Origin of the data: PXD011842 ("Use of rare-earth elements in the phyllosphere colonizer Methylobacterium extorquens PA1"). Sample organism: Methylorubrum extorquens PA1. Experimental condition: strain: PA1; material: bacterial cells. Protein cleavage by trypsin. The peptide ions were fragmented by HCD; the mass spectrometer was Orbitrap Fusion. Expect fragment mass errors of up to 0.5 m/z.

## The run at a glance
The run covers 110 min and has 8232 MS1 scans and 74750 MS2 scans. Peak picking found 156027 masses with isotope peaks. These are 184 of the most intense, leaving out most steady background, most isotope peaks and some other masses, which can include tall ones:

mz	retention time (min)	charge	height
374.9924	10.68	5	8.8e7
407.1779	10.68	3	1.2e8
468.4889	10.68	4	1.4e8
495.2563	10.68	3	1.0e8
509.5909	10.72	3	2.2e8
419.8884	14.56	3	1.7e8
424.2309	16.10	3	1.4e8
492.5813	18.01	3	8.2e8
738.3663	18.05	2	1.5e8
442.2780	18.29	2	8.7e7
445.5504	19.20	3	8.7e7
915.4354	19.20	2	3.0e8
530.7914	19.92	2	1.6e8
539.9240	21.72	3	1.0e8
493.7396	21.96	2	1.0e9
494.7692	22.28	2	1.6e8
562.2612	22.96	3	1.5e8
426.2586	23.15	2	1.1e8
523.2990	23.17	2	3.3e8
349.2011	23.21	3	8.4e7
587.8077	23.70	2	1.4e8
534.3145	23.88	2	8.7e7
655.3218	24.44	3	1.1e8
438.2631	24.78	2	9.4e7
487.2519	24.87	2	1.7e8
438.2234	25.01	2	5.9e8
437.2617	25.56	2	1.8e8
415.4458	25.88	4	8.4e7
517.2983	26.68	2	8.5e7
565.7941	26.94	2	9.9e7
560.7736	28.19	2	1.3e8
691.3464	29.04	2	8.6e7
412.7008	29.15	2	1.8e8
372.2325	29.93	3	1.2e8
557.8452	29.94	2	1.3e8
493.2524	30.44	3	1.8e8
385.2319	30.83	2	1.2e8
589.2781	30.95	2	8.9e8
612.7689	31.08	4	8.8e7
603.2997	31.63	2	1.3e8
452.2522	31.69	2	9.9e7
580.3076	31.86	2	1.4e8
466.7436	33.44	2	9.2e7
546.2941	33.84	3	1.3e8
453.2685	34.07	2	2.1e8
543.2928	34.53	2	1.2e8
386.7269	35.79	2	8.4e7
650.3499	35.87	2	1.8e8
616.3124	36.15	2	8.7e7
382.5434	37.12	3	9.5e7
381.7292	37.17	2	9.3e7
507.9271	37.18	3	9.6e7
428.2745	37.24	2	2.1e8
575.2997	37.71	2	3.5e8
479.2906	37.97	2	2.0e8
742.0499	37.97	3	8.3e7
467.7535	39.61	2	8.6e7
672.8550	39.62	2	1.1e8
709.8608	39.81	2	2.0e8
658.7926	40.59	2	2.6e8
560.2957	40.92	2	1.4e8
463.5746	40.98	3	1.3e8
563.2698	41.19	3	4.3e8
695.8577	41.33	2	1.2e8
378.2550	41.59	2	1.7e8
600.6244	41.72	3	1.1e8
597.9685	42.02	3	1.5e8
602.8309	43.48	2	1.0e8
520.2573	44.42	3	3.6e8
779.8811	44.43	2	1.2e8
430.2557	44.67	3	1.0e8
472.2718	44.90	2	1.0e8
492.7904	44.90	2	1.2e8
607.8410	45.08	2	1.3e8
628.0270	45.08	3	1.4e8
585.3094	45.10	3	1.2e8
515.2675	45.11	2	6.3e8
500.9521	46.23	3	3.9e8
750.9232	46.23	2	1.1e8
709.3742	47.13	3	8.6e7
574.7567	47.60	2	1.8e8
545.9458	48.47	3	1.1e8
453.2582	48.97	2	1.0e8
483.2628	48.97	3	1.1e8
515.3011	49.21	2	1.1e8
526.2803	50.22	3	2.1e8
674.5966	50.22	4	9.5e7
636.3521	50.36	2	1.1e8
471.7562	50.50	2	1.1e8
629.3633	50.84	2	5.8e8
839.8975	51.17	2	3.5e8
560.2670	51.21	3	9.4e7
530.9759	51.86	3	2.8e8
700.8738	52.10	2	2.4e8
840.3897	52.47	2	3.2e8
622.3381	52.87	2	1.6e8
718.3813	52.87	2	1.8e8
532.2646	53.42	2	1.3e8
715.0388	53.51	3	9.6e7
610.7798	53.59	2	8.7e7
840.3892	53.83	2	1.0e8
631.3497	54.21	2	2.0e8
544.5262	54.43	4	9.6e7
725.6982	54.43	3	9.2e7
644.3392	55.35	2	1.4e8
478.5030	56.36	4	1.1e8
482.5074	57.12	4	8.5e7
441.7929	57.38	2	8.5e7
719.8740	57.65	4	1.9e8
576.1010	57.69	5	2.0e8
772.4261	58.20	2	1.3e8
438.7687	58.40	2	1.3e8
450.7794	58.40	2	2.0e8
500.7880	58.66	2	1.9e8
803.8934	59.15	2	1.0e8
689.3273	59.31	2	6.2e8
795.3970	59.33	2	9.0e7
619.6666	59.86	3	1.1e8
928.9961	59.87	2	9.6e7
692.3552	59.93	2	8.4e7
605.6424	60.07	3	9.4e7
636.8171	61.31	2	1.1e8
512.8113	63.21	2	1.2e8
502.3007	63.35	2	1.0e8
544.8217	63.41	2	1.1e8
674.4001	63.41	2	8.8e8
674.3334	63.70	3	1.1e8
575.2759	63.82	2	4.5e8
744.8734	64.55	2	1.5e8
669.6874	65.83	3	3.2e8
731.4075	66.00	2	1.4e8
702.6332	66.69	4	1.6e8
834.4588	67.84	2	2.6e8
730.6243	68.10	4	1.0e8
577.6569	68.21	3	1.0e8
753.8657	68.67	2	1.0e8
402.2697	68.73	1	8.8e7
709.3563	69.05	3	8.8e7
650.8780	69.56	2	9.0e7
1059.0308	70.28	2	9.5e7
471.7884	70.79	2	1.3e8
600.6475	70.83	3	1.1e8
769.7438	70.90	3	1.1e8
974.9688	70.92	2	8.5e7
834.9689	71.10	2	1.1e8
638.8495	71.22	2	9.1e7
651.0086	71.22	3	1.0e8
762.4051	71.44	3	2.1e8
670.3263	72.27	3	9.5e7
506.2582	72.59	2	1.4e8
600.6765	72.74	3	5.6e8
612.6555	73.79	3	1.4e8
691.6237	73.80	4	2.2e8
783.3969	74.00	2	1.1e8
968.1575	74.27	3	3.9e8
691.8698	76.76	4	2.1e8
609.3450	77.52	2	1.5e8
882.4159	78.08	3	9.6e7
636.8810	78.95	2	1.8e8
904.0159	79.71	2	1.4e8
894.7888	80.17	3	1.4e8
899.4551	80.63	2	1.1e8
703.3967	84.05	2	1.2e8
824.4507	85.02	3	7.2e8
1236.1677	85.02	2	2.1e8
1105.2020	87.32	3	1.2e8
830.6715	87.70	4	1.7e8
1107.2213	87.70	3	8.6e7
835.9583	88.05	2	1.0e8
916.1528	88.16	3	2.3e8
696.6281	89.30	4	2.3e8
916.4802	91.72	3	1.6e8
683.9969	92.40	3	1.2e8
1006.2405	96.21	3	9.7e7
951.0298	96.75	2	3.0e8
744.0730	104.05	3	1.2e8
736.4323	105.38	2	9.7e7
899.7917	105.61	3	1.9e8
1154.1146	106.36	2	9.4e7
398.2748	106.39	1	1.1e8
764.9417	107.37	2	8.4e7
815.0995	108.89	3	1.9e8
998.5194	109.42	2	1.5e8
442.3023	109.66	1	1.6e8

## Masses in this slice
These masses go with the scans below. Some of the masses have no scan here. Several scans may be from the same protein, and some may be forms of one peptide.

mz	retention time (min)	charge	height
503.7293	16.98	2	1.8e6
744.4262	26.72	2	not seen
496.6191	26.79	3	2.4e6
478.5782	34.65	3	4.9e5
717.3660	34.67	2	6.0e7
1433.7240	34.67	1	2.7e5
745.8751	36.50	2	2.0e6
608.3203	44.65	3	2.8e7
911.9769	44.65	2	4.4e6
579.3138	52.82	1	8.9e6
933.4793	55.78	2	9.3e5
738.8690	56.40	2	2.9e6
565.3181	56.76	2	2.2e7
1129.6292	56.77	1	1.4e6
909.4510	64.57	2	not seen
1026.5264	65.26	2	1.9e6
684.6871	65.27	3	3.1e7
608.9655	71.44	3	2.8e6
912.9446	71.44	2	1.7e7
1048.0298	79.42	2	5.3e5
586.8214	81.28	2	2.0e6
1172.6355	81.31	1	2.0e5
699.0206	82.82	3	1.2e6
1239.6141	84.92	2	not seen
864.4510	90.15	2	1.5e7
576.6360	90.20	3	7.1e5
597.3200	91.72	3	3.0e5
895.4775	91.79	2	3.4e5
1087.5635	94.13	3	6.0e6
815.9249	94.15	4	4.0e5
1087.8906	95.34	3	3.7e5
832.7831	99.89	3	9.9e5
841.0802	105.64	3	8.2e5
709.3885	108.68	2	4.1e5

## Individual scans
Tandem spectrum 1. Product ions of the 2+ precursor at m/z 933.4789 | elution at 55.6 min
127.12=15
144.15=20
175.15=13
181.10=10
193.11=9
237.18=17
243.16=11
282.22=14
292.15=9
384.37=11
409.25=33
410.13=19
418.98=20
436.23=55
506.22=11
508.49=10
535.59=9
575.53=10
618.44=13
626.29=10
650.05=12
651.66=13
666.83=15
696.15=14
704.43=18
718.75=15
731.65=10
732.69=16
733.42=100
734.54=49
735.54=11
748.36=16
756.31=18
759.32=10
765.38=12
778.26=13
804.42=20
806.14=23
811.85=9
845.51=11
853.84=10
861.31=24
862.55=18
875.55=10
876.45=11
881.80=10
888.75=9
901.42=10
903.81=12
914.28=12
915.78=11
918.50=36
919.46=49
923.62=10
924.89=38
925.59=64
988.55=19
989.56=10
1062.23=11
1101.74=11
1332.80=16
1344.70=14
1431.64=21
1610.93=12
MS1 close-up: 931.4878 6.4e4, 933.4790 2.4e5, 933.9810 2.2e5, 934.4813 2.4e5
Annotated peaks: 175.15 y_1, 237.18 a_2, 409.25 y_3, 436.23 b_3, 618.44 y_5-H2O, 704.43 b_6-NH3, 733.42 y_6, 734.54 y_6 13C, 901.42 y_8-NH3, 918.50 y_8, 924.89 parent-H2O^2, 988.55 b_9-NH3, 989.56 b_9-NH3 13C
Proposed sequence: TYK[Carbamyl]VDANIGQPQVAYR
Assignment confidence: 55%
Next best: [Carbamyl]-TYKVDANIGQPQVAYR, 35%
The peaks do not settle the modification site.
Source protein: Elongation factor G (fusA, A9W4P8, Methylorubrum extorquens)

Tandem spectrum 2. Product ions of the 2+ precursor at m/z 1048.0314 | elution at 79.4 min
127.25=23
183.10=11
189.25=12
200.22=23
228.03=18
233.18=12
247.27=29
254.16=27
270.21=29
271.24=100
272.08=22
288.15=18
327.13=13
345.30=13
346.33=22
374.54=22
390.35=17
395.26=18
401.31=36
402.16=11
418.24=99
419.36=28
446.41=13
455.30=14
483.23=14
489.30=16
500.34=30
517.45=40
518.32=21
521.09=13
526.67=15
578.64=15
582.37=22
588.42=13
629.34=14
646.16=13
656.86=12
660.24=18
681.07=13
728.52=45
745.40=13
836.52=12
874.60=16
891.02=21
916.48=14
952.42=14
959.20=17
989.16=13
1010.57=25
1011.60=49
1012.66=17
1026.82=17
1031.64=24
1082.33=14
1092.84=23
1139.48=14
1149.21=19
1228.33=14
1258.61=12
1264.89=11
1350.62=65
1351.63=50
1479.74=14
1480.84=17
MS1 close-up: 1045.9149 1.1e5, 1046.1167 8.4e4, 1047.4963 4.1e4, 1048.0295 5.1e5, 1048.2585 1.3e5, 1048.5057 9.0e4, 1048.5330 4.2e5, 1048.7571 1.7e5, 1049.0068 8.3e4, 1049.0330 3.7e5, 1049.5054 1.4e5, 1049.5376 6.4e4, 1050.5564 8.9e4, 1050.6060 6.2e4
Annotated peaks: 254.16 b_2-NH3, 271.24 b_2, 345.30 y_3-H2O, 390.35 a_3, 401.31 b_3-NH3, 402.16 b_3-NH3 13C, 418.24 b_3, 419.36 b_3 13C, 489.30 a_4, 500.34 b_4-NH3, 517.45 b_4, 588.42 a_5, 728.52 y_6, 745.40 b_6, 1010.57 y_10, 1139.48 y_11, 1350.62 y_13, 1351.63 y_13 13C, 1479.74 y_14
Proposed sequence: VK[Carbamyl]FVVEPNEPGAGFAFESK
Assignment confidence: 25%
Next best: [Carbamyl]-VKFVVEPNEPGAGFAFESK, 15%; anything else, 60%
The peaks do not settle the modification site.
Source protein: Elongation factor G (fusA, A9W4P8, Methylorubrum extorquens), if the peptide is right

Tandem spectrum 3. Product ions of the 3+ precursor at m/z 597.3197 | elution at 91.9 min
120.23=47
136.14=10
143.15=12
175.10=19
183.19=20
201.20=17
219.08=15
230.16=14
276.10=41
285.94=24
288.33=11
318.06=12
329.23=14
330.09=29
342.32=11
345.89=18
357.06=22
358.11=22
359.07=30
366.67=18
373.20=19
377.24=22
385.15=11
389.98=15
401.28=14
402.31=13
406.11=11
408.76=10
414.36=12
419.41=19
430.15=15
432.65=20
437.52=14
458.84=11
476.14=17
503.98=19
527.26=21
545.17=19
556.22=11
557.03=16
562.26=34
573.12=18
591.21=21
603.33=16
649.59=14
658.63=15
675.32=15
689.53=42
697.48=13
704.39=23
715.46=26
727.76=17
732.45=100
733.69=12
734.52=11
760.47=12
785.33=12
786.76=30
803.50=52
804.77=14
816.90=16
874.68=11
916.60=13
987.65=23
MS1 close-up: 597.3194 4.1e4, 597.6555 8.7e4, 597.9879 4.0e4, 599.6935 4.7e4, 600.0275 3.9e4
Annotated peaks: 120.23 imm. F, 175.10 y_1, 183.19 b_2-H2O, 201.20 b_2, 276.10 y_2, 373.20 y_3-H2O, 401.28 b_4-H2O, 419.41 b_4, 458.84 y_8^2, 476.14 b_5, 562.26 y_4, 591.21 b_6, 675.32 y_5, 704.39 b_7, 715.46 y_6-NH3, 732.45 y_6, 803.50 y_7, 874.68 b_9, 916.60 y_8, 987.65 y_9 or b_10
Proposed sequence: EAFAGDIVALAGLK[Carbamyl]DTR
Assignment confidence: 90%
Source protein: Elongation factor G (fusA, A9W4P8, Methylorubrum extorquens)

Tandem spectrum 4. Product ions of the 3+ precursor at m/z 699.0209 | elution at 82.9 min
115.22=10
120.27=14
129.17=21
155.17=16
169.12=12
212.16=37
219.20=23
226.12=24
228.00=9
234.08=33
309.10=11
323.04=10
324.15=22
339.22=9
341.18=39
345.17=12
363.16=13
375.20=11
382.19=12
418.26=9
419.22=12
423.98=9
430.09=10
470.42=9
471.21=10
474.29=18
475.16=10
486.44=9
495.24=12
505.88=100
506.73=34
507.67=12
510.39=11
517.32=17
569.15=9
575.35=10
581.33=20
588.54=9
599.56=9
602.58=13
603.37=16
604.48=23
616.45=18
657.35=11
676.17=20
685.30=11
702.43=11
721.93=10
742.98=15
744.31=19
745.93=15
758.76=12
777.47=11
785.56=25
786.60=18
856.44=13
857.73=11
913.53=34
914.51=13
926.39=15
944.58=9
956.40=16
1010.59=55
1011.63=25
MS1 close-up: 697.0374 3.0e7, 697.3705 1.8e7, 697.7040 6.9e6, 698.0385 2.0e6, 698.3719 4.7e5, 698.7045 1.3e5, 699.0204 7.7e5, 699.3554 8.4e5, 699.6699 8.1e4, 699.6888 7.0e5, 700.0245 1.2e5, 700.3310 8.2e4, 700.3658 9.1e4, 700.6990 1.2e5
Annotated peaks: 115.22 a_1, 120.27 imm. F, 129.17 y_1-H2O, 234.08 y_2, 363.16 y_3, 418.26 b_3, 505.88 y_10^2, 510.39 y_4, 517.32 b_4, 581.33 y_5, 616.45 b_5, 785.56 y_7, 856.44 y_8, 913.53 y_9, 914.51 y_9 13C, 1010.59 y_10, 1011.63 y_10 13C
Proposed sequence: [Carbamyl]-VKFVVEPNEPGAGFAFESK
Assignment confidence: 40%
Next best: VK[Carbamyl]FVVEPNEPGAGFAFESK, 20%; anything else, 40%
The peaks do not settle the modification site.
Source protein: Elongation factor G (fusA, A9W4P8, Methylorubrum extorquens), if the peptide is right

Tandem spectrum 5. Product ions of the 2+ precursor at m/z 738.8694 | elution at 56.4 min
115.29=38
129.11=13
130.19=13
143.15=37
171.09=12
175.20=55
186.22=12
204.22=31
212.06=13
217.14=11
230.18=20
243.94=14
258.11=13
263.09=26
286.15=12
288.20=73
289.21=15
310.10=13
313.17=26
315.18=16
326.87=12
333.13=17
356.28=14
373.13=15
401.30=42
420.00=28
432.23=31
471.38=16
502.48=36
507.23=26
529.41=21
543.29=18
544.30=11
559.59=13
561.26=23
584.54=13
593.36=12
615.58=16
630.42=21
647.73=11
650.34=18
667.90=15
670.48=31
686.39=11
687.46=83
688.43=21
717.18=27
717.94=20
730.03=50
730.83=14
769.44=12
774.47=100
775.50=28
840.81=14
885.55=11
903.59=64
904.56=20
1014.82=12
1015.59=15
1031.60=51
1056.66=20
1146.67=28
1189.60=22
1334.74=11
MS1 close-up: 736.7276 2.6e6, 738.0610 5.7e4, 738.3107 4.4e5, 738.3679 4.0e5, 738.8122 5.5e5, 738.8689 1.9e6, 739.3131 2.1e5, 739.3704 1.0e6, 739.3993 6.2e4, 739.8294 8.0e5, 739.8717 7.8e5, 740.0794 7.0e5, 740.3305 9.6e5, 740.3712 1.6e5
Annotated peaks: 115.29 a_1, 143.15 b_1, 175.20 y_1, 212.06 b_2-H2O, 230.18 b_2, 288.20 y_2, 313.17 b_3-H2O, 401.30 y_3, 502.48 y_4, 630.42 y_5, 667.90 y_12^2, 670.48 y_6-NH3, 686.39 b_6-NH3, 687.46 y_6, 688.43 y_6 13C, 730.03 parent-H2O^2, 774.47 y_7, 775.50 y_7 13C, 885.55 y_8-H2O, 903.59 y_8, 904.56 y_8 13C, 1031.60 y_9, 1146.67 y_10, 1189.60 b_11, 1334.74 y_12
Proposed sequence: [Carbamyl]-VSTDQESGQTILR
Assignment confidence: 85%
Next best: anything else, 15%
Source protein: Elongation factor G (fusA, A9W4P8, Methylorubrum extorquens)

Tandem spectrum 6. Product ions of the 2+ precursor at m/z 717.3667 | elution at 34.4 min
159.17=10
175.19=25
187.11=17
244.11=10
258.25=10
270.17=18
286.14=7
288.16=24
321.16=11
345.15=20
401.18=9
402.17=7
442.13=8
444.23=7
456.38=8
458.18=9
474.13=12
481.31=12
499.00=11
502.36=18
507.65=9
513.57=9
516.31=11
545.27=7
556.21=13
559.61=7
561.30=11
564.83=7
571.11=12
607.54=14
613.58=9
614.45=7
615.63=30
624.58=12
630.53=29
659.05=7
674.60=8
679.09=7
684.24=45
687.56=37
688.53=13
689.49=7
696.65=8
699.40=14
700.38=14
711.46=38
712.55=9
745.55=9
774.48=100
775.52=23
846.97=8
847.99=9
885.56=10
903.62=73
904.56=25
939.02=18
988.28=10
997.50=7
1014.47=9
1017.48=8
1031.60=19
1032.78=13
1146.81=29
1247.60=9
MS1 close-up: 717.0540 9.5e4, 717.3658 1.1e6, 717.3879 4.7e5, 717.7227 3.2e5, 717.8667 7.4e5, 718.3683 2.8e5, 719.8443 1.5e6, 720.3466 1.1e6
Against scan 5, this peptide measures about 43.01 Da lighter. The peaks in common include scan 5's y_1, y_3, y_4, y_5, y_6, y_7, y_8 and y_9. Moved by the same mass: scan 5's b_2 to 187.11.
Annotated peaks: 159.17 a_2, 175.19 y_1, 187.11 b_2, 270.17 b_3-H2O or y_2-H2O, 288.16 b_3 or y_2, 401.18 y_3, 502.36 y_4, 516.31 y_9^2, 564.83 y_10-H2O^2, 615.63 y_11-H2O^2, 624.58 y_11^2, 630.53 y_5, 659.05 y_12-H2O^2, 687.56 y_6, 688.53 y_6 13C, 774.48 y_7, 775.52 y_7 13C, 885.56 y_8-H2O, 903.62 y_8, 904.56 y_8 13C, 1031.60 y_9, 1032.78 y_9 13C, 1146.81 y_10 or b_11, 1247.60 y_11
Proposed sequence: VSTDQESGQTILR
Assignment confidence: 99%
Source protein: Elongation factor G (fusA, A9W4P8, Methylorubrum extorquens)

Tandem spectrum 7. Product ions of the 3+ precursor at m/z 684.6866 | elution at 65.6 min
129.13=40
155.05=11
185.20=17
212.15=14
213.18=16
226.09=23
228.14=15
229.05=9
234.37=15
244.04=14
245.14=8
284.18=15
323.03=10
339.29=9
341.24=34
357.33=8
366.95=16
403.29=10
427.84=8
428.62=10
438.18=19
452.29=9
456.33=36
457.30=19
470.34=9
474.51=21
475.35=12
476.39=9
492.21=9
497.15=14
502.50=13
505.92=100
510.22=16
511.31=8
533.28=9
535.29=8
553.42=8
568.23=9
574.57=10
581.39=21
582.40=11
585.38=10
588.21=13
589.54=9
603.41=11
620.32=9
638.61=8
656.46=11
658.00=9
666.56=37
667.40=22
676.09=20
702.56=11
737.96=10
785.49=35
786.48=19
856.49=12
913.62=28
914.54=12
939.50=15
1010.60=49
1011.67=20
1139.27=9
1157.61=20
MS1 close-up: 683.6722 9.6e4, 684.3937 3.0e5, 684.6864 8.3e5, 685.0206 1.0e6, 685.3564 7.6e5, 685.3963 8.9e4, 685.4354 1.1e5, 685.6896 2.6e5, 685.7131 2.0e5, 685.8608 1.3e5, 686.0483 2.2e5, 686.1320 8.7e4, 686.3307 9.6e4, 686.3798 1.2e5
Annotated peaks: 129.13 y_1-H2O, 228.14 b_2, 234.37 y_2, 357.33 b_3-H2O, 456.33 b_4-H2O, 474.51 b_4, 505.92 y_10^2, 510.22 y_4, 581.39 y_5, 676.09 y_13^2, 702.56 b_6, 785.49 y_7, 786.48 y_7 13C, 856.49 y_8, 913.62 b_8 or y_9, 1010.60 y_10, 1011.67 y_10 13C
Proposed sequence: VKFVVEPNEPGAGFAFESK
Assignment confidence: 99%
Source protein: Elongation factor G (fusA, A9W4P8, Methylorubrum extorquens)

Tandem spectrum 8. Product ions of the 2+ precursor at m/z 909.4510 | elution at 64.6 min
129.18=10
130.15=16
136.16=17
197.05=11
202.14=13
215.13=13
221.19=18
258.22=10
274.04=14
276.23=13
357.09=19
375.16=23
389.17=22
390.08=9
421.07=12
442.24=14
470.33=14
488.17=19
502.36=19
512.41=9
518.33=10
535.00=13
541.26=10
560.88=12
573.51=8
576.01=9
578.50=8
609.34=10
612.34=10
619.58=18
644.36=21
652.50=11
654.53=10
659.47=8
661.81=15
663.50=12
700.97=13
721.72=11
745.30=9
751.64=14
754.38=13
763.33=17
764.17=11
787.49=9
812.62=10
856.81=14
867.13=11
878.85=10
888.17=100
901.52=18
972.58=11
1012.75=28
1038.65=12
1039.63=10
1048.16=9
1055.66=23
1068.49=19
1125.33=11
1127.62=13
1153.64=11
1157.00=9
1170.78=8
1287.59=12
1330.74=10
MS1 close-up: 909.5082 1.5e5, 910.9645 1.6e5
Annotated peaks: 130.15 y_1-NH3, 274.04 b_3, 276.23 y_2, 357.09 b_4-H2O, 375.16 b_4, 389.17 y_3, 470.33 b_5-H2O, 488.17 b_5, 502.36 y_4, 745.30 b_7-H2O, 763.33 b_7, 764.17 b_7 13C, 787.49 y_7, 1038.65 y_9-NH3, 1039.63 y_9-NH3 13C, 1055.66 y_9, 1153.64 y_10-NH3, 1170.78 y_10, 1330.74 y_11
Proposed sequence: TGDTLC[Carbamidomethyl]DPK[Carbamyl]DAVILEK
Assignment confidence: 90%
Source protein: Elongation factor G (fusA, A9W4P8, Methylorubrum extorquens)

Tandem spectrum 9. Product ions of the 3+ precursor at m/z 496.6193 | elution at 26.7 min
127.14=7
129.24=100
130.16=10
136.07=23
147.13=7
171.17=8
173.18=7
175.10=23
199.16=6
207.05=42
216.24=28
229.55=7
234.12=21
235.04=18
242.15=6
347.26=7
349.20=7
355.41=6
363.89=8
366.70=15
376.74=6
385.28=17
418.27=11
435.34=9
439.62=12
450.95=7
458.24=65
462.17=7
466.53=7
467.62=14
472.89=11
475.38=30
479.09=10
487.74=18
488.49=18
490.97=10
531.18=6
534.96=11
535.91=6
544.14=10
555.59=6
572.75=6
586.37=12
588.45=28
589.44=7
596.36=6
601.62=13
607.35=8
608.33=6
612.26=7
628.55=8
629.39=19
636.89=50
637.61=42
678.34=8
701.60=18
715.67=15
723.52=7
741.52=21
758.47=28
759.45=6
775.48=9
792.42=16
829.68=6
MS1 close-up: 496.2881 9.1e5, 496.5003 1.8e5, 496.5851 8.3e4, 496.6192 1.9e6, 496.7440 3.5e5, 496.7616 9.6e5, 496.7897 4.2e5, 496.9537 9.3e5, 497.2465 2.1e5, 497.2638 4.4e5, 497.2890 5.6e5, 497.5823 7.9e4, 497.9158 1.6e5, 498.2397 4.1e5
Annotated peaks: 129.24 y_1-H2O, 147.13 y_1, 199.16 b_2-NH3, 216.24 b_2, 234.12 y_2, 347.26 y_3, 385.28 b_4-NH3 or b_7-H2O^2, 418.27 y_4, 450.95 b_8^2, 490.97 parent-H2O^3, 544.14 y_10^2, 588.45 y_6, 589.44 y_6 13C, 601.62 y_11^2, 636.89 y_12^2, 701.60 y_7, 829.68 y_8
Proposed sequence: SKADQEKLGIALSK
Assignment confidence: 99%
Source protein: Elongation factor G (fusA, A9W4P8, Methylorubrum extorquens)

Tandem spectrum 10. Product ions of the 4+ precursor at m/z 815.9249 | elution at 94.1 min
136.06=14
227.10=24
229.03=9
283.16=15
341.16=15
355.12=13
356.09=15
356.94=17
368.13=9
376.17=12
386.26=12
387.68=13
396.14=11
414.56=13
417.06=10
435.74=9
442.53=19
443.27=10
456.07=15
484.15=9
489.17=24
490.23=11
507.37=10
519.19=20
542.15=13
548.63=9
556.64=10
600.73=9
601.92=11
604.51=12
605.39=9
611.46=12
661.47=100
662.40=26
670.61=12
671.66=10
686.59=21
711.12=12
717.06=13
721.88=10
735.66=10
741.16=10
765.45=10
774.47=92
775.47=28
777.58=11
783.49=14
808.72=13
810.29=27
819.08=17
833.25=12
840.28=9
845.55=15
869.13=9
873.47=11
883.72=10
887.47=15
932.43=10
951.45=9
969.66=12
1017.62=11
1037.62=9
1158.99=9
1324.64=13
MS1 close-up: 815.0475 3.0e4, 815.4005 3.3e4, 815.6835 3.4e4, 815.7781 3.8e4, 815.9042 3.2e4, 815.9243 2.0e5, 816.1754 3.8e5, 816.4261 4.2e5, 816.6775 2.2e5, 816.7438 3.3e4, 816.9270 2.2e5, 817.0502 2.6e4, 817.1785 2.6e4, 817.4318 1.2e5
Annotated peaks: 136.06 imm. Y, 283.16 b_4-H2O, 376.17 y_3, 489.17 y_4, 490.23 y_4 13C, 556.64 b_11^2, 604.51 y_5, 661.47 y_6, 662.40 y_6 13C, 670.61 b_13^2, 774.47 y_7, 775.47 y_7 13C, 819.08 y_15^2, 873.47 y_8, 1017.62 y_10
Proposed sequence: GGSVLLEPVMKVEVVSPEEYTGSVIGDLNSR
Assignment confidence: 90%
Source protein: Elongation factor G (fusA, A9W4P8, Methylorubrum extorquens)

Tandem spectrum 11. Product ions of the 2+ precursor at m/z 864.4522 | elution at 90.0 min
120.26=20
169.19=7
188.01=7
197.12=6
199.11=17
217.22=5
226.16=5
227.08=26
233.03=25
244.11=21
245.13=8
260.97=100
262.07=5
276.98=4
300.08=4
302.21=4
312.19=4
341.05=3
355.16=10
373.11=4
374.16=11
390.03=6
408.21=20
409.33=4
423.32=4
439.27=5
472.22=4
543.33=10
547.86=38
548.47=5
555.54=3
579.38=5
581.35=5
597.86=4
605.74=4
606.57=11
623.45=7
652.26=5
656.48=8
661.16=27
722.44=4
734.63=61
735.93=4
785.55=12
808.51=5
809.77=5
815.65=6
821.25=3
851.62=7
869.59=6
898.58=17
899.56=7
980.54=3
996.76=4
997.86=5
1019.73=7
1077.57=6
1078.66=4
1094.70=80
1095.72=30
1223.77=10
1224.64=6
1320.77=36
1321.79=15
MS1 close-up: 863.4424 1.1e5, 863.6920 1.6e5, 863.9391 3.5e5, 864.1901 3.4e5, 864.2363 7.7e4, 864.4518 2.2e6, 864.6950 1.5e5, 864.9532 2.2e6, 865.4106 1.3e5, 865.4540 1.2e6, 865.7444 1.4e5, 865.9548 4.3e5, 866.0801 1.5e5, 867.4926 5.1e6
Annotated peaks: 120.26 imm. F, 226.16 y_2-H2O, 233.03 a_2, 244.11 y_2 or b_2-NH3, 260.97 b_2, 355.16 y_3-H2O, 373.11 y_3, 408.21 b_3, 409.33 b_3 13C, 472.22 y_4, 543.33 y_5, 547.86 y_10^2, 656.48 y_6, 661.16 y_12^2, 734.63 y_13^2, 785.55 y_7, 898.58 y_8, 899.56 y_8 13C, 980.54 y_9-NH3, 1077.57 y_10-NH3, 1078.66 y_10-NH3 13C, 1094.70 y_10, 1095.72 y_10 13C, 1223.77 y_11, 1224.64 y_11 13C, 1320.77 y_12, 1321.79 y_12 13C
Proposed sequence: MEFPEPVIEIAVEPK
Assignment confidence: 99%
Source protein: Elongation factor G (fusA, A9W4P8, Methylorubrum extorquens)

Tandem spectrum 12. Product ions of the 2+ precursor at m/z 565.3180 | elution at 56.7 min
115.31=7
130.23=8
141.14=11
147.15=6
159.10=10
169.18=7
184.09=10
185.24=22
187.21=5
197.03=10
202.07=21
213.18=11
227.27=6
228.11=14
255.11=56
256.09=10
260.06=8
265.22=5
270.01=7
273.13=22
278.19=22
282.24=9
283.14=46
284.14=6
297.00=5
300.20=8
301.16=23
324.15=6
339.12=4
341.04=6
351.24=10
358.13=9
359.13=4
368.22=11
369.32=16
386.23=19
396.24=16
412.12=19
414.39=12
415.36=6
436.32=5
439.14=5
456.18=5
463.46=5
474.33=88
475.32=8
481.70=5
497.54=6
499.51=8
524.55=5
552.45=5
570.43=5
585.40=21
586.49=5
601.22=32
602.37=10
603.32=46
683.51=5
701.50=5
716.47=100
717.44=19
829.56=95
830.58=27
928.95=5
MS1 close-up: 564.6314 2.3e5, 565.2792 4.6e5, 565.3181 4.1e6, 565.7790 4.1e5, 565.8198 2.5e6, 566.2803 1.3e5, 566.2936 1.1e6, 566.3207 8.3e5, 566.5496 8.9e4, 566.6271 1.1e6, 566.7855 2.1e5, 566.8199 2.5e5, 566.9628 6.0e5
Annotated peaks: 147.15 y_1, 184.09 b_3-H2O, 202.07 b_3, 273.13 a_4, 278.19 y_2, 283.14 b_4-H2O, 301.16 b_4, 396.24 b_5-H2O, 414.39 b_5, 474.33 y_4, 475.32 y_4 13C, 585.40 y_5-H2O, 586.49 y_5-H2O 13C, 603.32 y_5, 716.47 y_6, 717.44 y_6 13C, 829.56 y_7, 830.58 y_7 13C
Proposed sequence: GGSVLLEPVMK
Assignment confidence: 99%
Source protein: Elongation factor G (fusA, A9W4P8, Methylorubrum extorquens)

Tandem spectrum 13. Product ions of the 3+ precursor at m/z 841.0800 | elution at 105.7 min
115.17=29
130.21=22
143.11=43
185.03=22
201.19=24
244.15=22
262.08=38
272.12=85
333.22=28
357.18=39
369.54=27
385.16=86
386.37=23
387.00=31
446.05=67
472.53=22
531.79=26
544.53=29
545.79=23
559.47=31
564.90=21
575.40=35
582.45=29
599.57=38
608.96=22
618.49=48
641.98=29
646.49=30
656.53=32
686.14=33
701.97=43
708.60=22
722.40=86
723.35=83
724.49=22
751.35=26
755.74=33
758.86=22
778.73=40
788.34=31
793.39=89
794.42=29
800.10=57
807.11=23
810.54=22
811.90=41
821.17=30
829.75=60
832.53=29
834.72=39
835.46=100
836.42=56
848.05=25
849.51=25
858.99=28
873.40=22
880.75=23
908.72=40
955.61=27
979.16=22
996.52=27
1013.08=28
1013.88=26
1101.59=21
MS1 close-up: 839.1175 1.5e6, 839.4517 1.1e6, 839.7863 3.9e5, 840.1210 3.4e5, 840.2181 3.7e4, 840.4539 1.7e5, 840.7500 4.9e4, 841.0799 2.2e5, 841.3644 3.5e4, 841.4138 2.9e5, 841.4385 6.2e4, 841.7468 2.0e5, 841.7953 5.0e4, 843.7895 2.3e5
Annotated peaks: 115.17 a_1, 143.11 b_1, 244.15 a_2 or y_2-H2O, 262.08 y_2, 272.12 b_2, 333.22 y_3, 357.18 a_3, 385.16 b_3, 575.40 y_5, 686.14 b_12^2, 722.40 y_6, 793.39 y_7, 794.42 y_7 13C, 835.46 parent-H2O^3
Proposed sequence: [Carbamyl]-VELIDGAYHDVDSSALAFEIASR
Assignment confidence: 40%
Next best: anything else, 60%
Source protein: Elongation factor G (fusA, A9W4P8, Methylorubrum extorquens), if the peptide is right

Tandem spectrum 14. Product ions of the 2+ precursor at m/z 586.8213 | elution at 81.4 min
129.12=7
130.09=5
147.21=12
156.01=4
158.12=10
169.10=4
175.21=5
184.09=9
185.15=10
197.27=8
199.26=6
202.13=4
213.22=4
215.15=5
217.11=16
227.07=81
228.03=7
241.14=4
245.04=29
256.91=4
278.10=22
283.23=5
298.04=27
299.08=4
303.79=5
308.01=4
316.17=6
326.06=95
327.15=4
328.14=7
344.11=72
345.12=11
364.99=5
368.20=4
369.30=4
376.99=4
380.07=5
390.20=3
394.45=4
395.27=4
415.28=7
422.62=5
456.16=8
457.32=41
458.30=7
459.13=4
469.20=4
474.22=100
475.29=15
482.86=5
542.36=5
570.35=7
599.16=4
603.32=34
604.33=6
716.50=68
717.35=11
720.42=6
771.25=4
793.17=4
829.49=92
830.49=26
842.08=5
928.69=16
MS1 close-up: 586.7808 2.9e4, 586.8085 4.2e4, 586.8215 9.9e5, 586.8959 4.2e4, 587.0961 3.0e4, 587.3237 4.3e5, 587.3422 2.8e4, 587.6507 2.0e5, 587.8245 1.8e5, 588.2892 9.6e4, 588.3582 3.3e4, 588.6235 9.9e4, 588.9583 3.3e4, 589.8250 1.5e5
Relative to scan 12, this peptide measures about 43.01 Da heavier. The peaks in common include scan 12's y_1, y_2, y_4, y_5, y_6 and y_7. Shifted by that mass: scan 12's b_3 to 245.04, b_4 to 344.11, b_5 to 457.32.
Annotated peaks: 129.12 y_1-H2O, 147.21 y_1, 158.12 b_2, 217.11 a_3, 227.07 b_3-H2O, 245.04 b_3, 278.10 y_2, 316.17 a_4, 326.06 b_4-H2O, 344.11 b_4, 456.16 y_4-H2O or y_8-H2O^2, 457.32 b_5, 458.30 b_5 13C, 474.22 y_4, 475.29 y_4 13C, 542.36 a_6, 570.35 b_6, 603.32 y_5, 604.33 y_5 13C, 716.50 y_6, 717.35 y_6 13C, 829.49 y_7, 830.49 y_7 13C, 928.69 y_8
Proposed sequence: [Carbamyl]-GGSVLLEPVMK
Assignment confidence: 85%
Next best: anything else, 15%
Source protein: Elongation factor G (fusA, A9W4P8, Methylorubrum extorquens)

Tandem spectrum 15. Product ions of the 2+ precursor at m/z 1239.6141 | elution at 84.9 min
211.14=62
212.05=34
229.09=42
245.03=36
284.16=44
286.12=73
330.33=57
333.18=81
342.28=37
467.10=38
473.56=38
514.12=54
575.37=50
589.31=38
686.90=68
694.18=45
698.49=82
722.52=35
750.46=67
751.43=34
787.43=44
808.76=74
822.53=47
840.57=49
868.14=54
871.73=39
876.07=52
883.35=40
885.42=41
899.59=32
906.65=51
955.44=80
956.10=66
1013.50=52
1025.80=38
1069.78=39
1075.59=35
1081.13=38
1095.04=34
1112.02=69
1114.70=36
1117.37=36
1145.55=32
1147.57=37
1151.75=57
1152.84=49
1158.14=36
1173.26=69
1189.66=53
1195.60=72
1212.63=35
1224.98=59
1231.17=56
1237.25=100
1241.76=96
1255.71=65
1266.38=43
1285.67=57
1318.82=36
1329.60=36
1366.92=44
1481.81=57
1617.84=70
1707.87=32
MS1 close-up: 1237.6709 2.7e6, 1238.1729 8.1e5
Annotated peaks: 211.14 b_2-H2O, 229.09 b_2, 333.18 y_3, 342.28 b_3, 575.37 y_5, 698.49 b_7, 722.52 y_6, 906.65 y_8, 1151.75 y_11, 1152.84 y_11 13C, 1212.63 b_11, 1617.84 y_15
Proposed sequence: VELIDGAYHDVDSSALAFEIASR
Assignment confidence: 99%
Source protein: Elongation factor G (fusA, A9W4P8, Methylorubrum extorquens)

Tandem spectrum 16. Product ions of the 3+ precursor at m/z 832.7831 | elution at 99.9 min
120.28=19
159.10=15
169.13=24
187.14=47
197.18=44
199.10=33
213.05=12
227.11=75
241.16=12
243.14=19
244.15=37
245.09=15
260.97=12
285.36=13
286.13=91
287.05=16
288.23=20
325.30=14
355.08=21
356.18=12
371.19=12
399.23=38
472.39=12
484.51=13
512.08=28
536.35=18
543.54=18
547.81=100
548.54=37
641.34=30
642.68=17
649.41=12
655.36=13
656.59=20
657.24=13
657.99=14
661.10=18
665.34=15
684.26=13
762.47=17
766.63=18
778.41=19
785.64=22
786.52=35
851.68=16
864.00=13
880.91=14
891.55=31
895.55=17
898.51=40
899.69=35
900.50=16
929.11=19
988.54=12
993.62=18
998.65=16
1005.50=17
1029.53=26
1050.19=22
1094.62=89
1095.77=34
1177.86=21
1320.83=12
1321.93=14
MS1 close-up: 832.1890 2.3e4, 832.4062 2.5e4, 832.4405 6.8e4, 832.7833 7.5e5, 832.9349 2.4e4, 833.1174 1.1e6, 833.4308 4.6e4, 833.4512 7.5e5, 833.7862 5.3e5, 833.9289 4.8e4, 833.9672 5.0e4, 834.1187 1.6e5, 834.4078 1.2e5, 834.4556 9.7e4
Relative to scan 11, the neutral mass is about 768.44 Da heavier. Recurring here: scan 11's y_4, y_8, y_10, y_10^2, y_12 and y_12^2. Shifted by that mass: scan 11's b_2 to 1029.53 (b_9 here).
Annotated peaks: 159.10 a_2, 169.13 b_2-H2O, 187.14 b_2 or y_3^2, 227.11 y_2-NH3, 244.15 y_2, 286.13 b_3, 371.19 a_4, 399.23 b_4, 472.39 y_4, 547.81 y_10^2, 641.34 b_6, 661.10 y_12^2, 898.51 y_8, 1029.53 b_9, 1094.62 y_10, 1095.77 y_10 13C, 1320.83 y_12
Proposed sequence: DAVILEKMEFPEPVIEIAVEPK
Assignment confidence: 99%
Source protein: Elongation factor G (fusA, A9W4P8, Methylorubrum extorquens)

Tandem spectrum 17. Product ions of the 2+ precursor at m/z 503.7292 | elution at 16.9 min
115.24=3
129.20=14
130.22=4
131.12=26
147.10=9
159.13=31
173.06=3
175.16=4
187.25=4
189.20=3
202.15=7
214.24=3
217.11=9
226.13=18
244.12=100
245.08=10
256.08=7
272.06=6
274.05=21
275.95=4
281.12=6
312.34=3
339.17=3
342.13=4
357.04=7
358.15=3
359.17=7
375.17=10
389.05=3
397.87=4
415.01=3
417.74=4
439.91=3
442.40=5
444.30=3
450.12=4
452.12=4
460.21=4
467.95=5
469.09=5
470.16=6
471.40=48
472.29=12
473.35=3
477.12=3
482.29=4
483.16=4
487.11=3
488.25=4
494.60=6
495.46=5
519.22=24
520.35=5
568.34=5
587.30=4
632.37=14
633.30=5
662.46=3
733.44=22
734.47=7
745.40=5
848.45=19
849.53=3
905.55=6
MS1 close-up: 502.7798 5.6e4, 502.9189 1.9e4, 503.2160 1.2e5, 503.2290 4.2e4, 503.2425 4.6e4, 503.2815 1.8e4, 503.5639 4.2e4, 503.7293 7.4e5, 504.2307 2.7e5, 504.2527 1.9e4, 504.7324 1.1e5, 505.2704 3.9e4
Relative to scan 8, this peptide measures about 811.44 Da lighter. The peaks in common include scan 8's b_3, b_4 and b_5. Shifted by that mass: scan 8's y_9 to 244.12 (y_2 here), y_10 to 359.17 (y_3 here), y_11 to 519.22 (y_4 here).
Annotated peaks: 129.20 y_1-H2O, 131.12 a_2, 147.10 y_1, 159.13 b_2, 226.13 y_2-H2O, 244.12 y_2, 256.08 b_3-H2O, 274.05 b_3, 359.17 y_3, 375.17 b_4, 460.21 a_5, 470.16 b_5-H2O, 488.25 b_5, 519.22 y_4, 520.35 y_4 13C, 632.37 y_5, 633.30 y_5 13C, 733.44 y_6, 734.47 y_6 13C, 745.40 b_7-H2O, 848.45 y_7, 849.53 y_7 13C
Proposed sequence: TGDTLC[Carbamidomethyl]DPK
Assignment confidence: 99%
Source protein: Elongation factor G (fusA, A9W4P8, Methylorubrum extorquens)

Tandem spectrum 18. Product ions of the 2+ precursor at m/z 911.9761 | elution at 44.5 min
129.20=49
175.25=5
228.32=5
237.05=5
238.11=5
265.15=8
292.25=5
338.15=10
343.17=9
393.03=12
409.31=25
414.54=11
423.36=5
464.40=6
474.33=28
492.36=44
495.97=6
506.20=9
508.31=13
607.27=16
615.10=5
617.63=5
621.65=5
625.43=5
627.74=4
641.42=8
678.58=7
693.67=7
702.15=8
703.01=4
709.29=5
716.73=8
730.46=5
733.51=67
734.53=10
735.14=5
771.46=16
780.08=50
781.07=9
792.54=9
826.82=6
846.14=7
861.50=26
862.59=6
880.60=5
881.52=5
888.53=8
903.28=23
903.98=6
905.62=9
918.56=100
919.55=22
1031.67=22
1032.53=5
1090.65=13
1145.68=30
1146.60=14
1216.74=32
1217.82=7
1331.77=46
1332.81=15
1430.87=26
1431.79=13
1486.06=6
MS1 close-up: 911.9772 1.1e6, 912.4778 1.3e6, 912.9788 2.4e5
Annotated peaks: 175.25 y_1, 265.15 b_2, 338.15 y_2, 409.31 y_3, 464.40 a_4, 474.33 b_4-H2O, 492.36 b_4, 508.31 y_4, 607.27 b_5, 678.58 b_6, 733.51 y_6, 734.53 y_6 13C, 780.08 y_14^2, 792.54 b_7, 861.50 y_7, 862.59 y_7 13C, 888.53 b_8-NH3, 903.28 parent-H2O^2, 905.62 b_8, 918.56 y_8, 919.55 y_8 13C, 1031.67 y_9, 1032.53 y_9 13C, 1090.65 b_10, 1145.68 y_10, 1146.60 y_10 13C, 1216.74 y_11, 1217.82 y_11 13C, 1331.77 y_12, 1332.81 y_12 13C, 1430.87 y_13, 1431.79 y_13 13C
Proposed sequence: TYKVDANIGQPQVAYR
Assignment confidence: 99%
Source protein: Elongation factor G (fusA, A9W4P8, Methylorubrum extorquens)

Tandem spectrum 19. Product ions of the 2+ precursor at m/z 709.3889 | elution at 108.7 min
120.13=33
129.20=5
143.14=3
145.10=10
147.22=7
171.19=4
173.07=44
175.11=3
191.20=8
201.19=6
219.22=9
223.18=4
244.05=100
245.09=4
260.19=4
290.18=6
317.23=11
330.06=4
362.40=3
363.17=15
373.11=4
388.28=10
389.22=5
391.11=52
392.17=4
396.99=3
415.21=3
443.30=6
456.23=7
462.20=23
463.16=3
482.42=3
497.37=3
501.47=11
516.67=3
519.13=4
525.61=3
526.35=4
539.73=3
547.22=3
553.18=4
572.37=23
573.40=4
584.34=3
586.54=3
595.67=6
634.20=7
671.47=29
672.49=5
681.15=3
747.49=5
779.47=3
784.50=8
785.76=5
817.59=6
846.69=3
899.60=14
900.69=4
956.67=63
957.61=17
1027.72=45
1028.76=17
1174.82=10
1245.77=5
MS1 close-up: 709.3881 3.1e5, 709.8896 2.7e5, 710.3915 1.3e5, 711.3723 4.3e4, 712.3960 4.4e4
Annotated peaks: 120.13 imm. F, 129.20 y_1-H2O, 145.10 a_1, 147.22 y_1, 173.07 b_1, 244.05 b_2, 260.19 y_2, 317.23 y_3, 363.17 a_3, 373.11 b_3-H2O, 388.28 y_4, 391.11 b_3, 392.17 b_3 13C, 462.20 b_4, 463.16 b_4 13C, 501.47 y_5, 519.13 b_5, 572.37 y_6, 573.40 y_6 13C, 634.20 b_6, 671.47 y_7, 672.49 y_7 13C, 747.49 b_7, 784.50 y_8, 899.60 y_9, 900.69 y_9 13C, 956.67 y_10, 957.61 y_10 13C, 1027.72 y_11, 1028.76 y_11 13C, 1174.82 y_12, 1245.77 y_13
Proposed sequence: [Carbamyl]-EAFAGDIVALAGLK
Assignment confidence: 90%
Source protein: Elongation factor G (fusA, A9W4P8, Methylorubrum extorquens)

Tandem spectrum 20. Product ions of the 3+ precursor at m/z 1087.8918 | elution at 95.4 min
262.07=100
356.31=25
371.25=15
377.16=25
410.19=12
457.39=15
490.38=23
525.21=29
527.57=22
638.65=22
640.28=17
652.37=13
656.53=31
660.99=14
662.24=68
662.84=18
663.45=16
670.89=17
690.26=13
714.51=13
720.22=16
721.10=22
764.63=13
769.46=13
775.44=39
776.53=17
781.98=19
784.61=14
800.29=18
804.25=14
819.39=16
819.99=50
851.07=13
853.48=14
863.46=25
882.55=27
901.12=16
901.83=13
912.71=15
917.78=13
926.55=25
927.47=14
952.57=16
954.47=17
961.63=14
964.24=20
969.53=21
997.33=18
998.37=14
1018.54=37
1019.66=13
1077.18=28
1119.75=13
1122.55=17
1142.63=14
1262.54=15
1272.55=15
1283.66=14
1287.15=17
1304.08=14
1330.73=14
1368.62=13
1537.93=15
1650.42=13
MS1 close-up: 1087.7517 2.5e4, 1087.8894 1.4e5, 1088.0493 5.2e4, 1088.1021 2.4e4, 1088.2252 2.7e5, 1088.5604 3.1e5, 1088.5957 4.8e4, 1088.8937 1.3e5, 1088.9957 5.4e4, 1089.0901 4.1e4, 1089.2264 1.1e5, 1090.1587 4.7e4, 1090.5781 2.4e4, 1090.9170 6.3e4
Annotated peaks: 262.07 y_2, 377.16 y_3, 490.38 y_4, 656.53 b_7, 662.24 y_6, 720.22 b_14^2, 769.46 b_15^2, 775.44 y_7, 776.53 y_7 13C, 804.25 y_22^3 or b_16-H2O^2, 819.39 y_15^2, 912.71 y_17^2 or y_25^3, 961.63 y_9, 1018.54 y_10, 1019.66 y_10 13C, 1119.75 y_11, 1122.55 b_21^2, 1304.08 y_24^2, 1368.62 y_25^2, 1537.93 b_15
Proposed sequence: GGSVLLEPVMKVEVVSPEEYTGSVIGDLN[Deamidated]SR
Assignment confidence: 90%
Source protein: Elongation factor G (fusA, A9W4P8, Methylorubrum extorquens)

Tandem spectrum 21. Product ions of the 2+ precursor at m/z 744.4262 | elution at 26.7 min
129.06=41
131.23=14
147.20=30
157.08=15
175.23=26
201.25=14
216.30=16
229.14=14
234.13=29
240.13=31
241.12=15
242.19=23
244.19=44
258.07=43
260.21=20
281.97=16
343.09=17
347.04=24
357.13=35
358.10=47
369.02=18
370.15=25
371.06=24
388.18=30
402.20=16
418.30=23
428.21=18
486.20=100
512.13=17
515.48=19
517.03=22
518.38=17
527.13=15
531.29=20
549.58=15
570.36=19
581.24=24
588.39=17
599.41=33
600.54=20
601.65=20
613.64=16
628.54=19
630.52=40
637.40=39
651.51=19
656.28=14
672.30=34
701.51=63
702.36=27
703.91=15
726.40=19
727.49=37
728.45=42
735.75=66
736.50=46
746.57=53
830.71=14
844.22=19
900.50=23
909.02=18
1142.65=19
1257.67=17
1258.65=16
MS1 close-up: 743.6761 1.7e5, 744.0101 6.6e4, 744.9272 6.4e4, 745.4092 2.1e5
Same neutral mass as scan 9, at another charge and at about the same time. Recurring here: scan 9's b_2, y_1, y_2, y_3, y_4, y_6 and y_7.
Annotated peaks: 129.06 y_1-H2O, 147.20 y_1, 216.30 b_2, 234.13 y_2, 347.04 y_3, 402.20 b_4, 418.30 y_4, 512.13 b_5-H2O, 531.29 y_5, 570.36 y_6-H2O, 588.39 y_6, 701.51 y_7, 702.36 y_7 13C, 735.75 parent-H2O^2, 900.50 b_8
Proposed sequence: SKADQEKLGIALSK
Assignment confidence: 99%
Source protein: Elongation factor G (fusA, A9W4P8, Methylorubrum extorquens)

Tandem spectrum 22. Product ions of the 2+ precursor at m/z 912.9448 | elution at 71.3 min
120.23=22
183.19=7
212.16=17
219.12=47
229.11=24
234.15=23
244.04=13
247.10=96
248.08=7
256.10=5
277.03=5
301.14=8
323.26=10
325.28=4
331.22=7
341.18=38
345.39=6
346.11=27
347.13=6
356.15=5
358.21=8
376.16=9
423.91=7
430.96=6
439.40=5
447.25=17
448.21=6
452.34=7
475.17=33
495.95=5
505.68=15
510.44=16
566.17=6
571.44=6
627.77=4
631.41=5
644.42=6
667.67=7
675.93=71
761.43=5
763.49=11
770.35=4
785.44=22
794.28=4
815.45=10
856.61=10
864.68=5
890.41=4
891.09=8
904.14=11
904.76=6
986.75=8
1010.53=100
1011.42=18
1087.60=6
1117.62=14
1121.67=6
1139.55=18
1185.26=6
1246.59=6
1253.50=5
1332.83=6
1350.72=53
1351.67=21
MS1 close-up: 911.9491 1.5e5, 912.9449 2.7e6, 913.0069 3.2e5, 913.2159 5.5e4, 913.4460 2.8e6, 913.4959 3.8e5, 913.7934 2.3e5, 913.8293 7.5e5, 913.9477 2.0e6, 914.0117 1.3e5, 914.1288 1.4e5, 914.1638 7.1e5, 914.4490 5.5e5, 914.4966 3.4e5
Relative to scan 7, the neutral mass is about 227.16 Da lighter. Recurring here: that scan's y_2, y_4, y_7, y_8, y_10, y_10^2 and y_13^2. Shifted by that mass: that scan's b_4 to 247.10 (b_2 here), b_6 to 475.17 (b_4 here).
Annotated peaks: 219.12 a_2, 229.11 b_2-H2O, 234.15 y_2, 247.10 b_2, 346.11 b_3 or y_3-NH3, 447.25 a_4, 475.17 b_4, 505.68 y_10^2, 510.44 y_4, 675.93 y_13^2, 785.44 y_7, 815.45 b_7, 856.61 y_8, 904.14 parent-H2O^2, 1010.53 y_10, 1011.42 y_10 13C, 1121.67 y_11-H2O, 1139.55 y_11, 1253.50 y_12, 1332.83 y_13-H2O, 1350.72 y_13, 1351.67 y_13 13C
Proposed sequence: FVVEPNEPGAGFAFESK
Assignment confidence: 99%
Source protein: Elongation factor G (fusA, A9W4P8, Methylorubrum extorquens)

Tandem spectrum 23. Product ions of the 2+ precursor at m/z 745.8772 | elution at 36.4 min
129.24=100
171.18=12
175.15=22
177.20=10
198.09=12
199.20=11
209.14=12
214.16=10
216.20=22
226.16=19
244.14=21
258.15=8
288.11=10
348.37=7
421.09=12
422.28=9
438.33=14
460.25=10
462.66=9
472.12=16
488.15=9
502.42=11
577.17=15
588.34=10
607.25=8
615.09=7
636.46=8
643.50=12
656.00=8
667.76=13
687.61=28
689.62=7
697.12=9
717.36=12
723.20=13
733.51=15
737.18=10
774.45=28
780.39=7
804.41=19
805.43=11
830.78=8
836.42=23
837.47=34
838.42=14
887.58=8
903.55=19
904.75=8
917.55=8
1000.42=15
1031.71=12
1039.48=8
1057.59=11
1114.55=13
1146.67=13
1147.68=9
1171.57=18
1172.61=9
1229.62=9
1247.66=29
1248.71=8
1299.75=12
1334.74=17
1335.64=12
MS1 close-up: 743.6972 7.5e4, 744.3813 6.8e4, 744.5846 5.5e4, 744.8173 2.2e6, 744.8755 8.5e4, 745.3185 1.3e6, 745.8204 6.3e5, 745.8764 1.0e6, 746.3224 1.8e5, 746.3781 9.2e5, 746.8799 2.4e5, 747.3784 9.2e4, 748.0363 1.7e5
Relative to scan 6, the neutral mass is about 57.02 Da heavier. Shared peaks include that scan's y_1, y_4, y_6, y_7, y_8, y_9 and y_11. Shifted by that mass: that scan's b_2 to 244.14.
Annotated peaks: 129.24 a_1, 175.15 y_1, 216.20 a_2, 226.16 b_2-H2O, 244.14 b_2, 288.11 y_2, 460.25 b_4, 502.42 y_4, 588.34 b_5, 687.61 y_6, 717.36 b_6, 737.18 parent-H2O^2, 774.45 y_7, 804.41 b_7, 805.43 b_7 13C, 903.55 y_8, 904.75 y_8 13C, 1031.71 y_9, 1146.67 y_10, 1147.68 y_10 13C, 1229.62 y_11-H2O, 1247.66 y_11, 1248.71 y_11 13C, 1299.75 b_12-NH3, 1334.74 y_12, 1335.64 y_12 13C
Proposed sequence: [Carbamidomethyl]-VSTDQESGQTILR
Assignment confidence: 85%
Next best: anything else, 15%
Source protein: Elongation factor G (fusA, A9W4P8, Methylorubrum extorquens)

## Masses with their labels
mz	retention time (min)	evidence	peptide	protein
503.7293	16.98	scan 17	TGDTLC[Carbamidomethyl]DPK	fusA
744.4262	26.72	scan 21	SKADQEKLGIALSK	fusA
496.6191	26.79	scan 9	SKADQEKLGIALSK	fusA
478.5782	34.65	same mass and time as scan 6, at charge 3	VSTDQESGQTILR	fusA
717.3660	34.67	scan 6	VSTDQESGQTILR	fusA
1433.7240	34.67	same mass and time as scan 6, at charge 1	VSTDQESGQTILR	fusA
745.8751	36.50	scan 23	[Carbamidomethyl]-VSTDQESGQTILR	fusA
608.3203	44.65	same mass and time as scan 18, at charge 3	TYKVDANIGQPQVAYR	fusA
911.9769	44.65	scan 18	TYKVDANIGQPQVAYR	fusA
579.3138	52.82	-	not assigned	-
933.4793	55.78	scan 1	TYK[Carbamyl]VDANIGQPQVAYR (site uncertain)	fusA
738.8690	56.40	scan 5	[Carbamyl]-VSTDQESGQTILR	fusA
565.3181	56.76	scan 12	GGSVLLEPVMK	fusA
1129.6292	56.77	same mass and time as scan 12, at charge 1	GGSVLLEPVMK	fusA
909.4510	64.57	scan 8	TGDTLC[Carbamidomethyl]DPK[Carbamyl]DAVILEK	fusA
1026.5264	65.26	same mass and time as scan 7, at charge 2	VKFVVEPNEPGAGFAFESK	fusA
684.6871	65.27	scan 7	VKFVVEPNEPGAGFAFESK	fusA
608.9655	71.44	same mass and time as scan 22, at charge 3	FVVEPNEPGAGFAFESK	fusA
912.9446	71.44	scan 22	FVVEPNEPGAGFAFESK	fusA
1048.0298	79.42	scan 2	VK[Carbamyl]FVVEPNEPGAGFAFESK (only a guess)	fusA, if the peptide is right
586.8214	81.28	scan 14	[Carbamyl]-GGSVLLEPVMK	fusA
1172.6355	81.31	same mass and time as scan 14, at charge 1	[Carbamyl]-GGSVLLEPVMK	fusA
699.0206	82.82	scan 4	[Carbamyl]-VKFVVEPNEPGAGFAFESK (only a guess)	fusA, if the peptide is right
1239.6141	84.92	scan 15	VELIDGAYHDVDSSALAFEIASR	fusA
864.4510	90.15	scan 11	MEFPEPVIEIAVEPK	fusA
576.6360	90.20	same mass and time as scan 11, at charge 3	MEFPEPVIEIAVEPK	fusA
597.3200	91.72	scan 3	EAFAGDIVALAGLK[Carbamyl]DTR	fusA
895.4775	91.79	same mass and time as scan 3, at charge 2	EAFAGDIVALAGLK[Carbamyl]DTR	fusA
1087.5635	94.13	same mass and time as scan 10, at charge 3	GGSVLLEPVMKVEVVSPEEYTGSVIGDLNSR	fusA
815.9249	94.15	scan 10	GGSVLLEPVMKVEVVSPEEYTGSVIGDLNSR	fusA
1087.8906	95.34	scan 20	GGSVLLEPVMKVEVVSPEEYTGSVIGDLN[Deamidated]SR	fusA
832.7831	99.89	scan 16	DAVILEKMEFPEPVIEIAVEPK	fusA
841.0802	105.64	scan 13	[Carbamyl]-VELIDGAYHDVDSSALAFEIASR (only a guess)	fusA, if the peptide is right
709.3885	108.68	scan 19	[Carbamyl]-EAFAGDIVALAGLK	fusA

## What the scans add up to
- Scans 1, 3, 5, 6, 7, 8, 9, 10, 11, 12, 14, 15, 16, 17, 18, 19, 20, 21, 22 and 23: 14 peptides of Elongation factor G (fusA, A9W4P8, Methylorubrum extorquens). These scans cover residues 368-429, 439-451, 468-483, 509-527, 564-586 and 596-626 of its 691 residues. Scans 2, 4 and 13 may belong here too.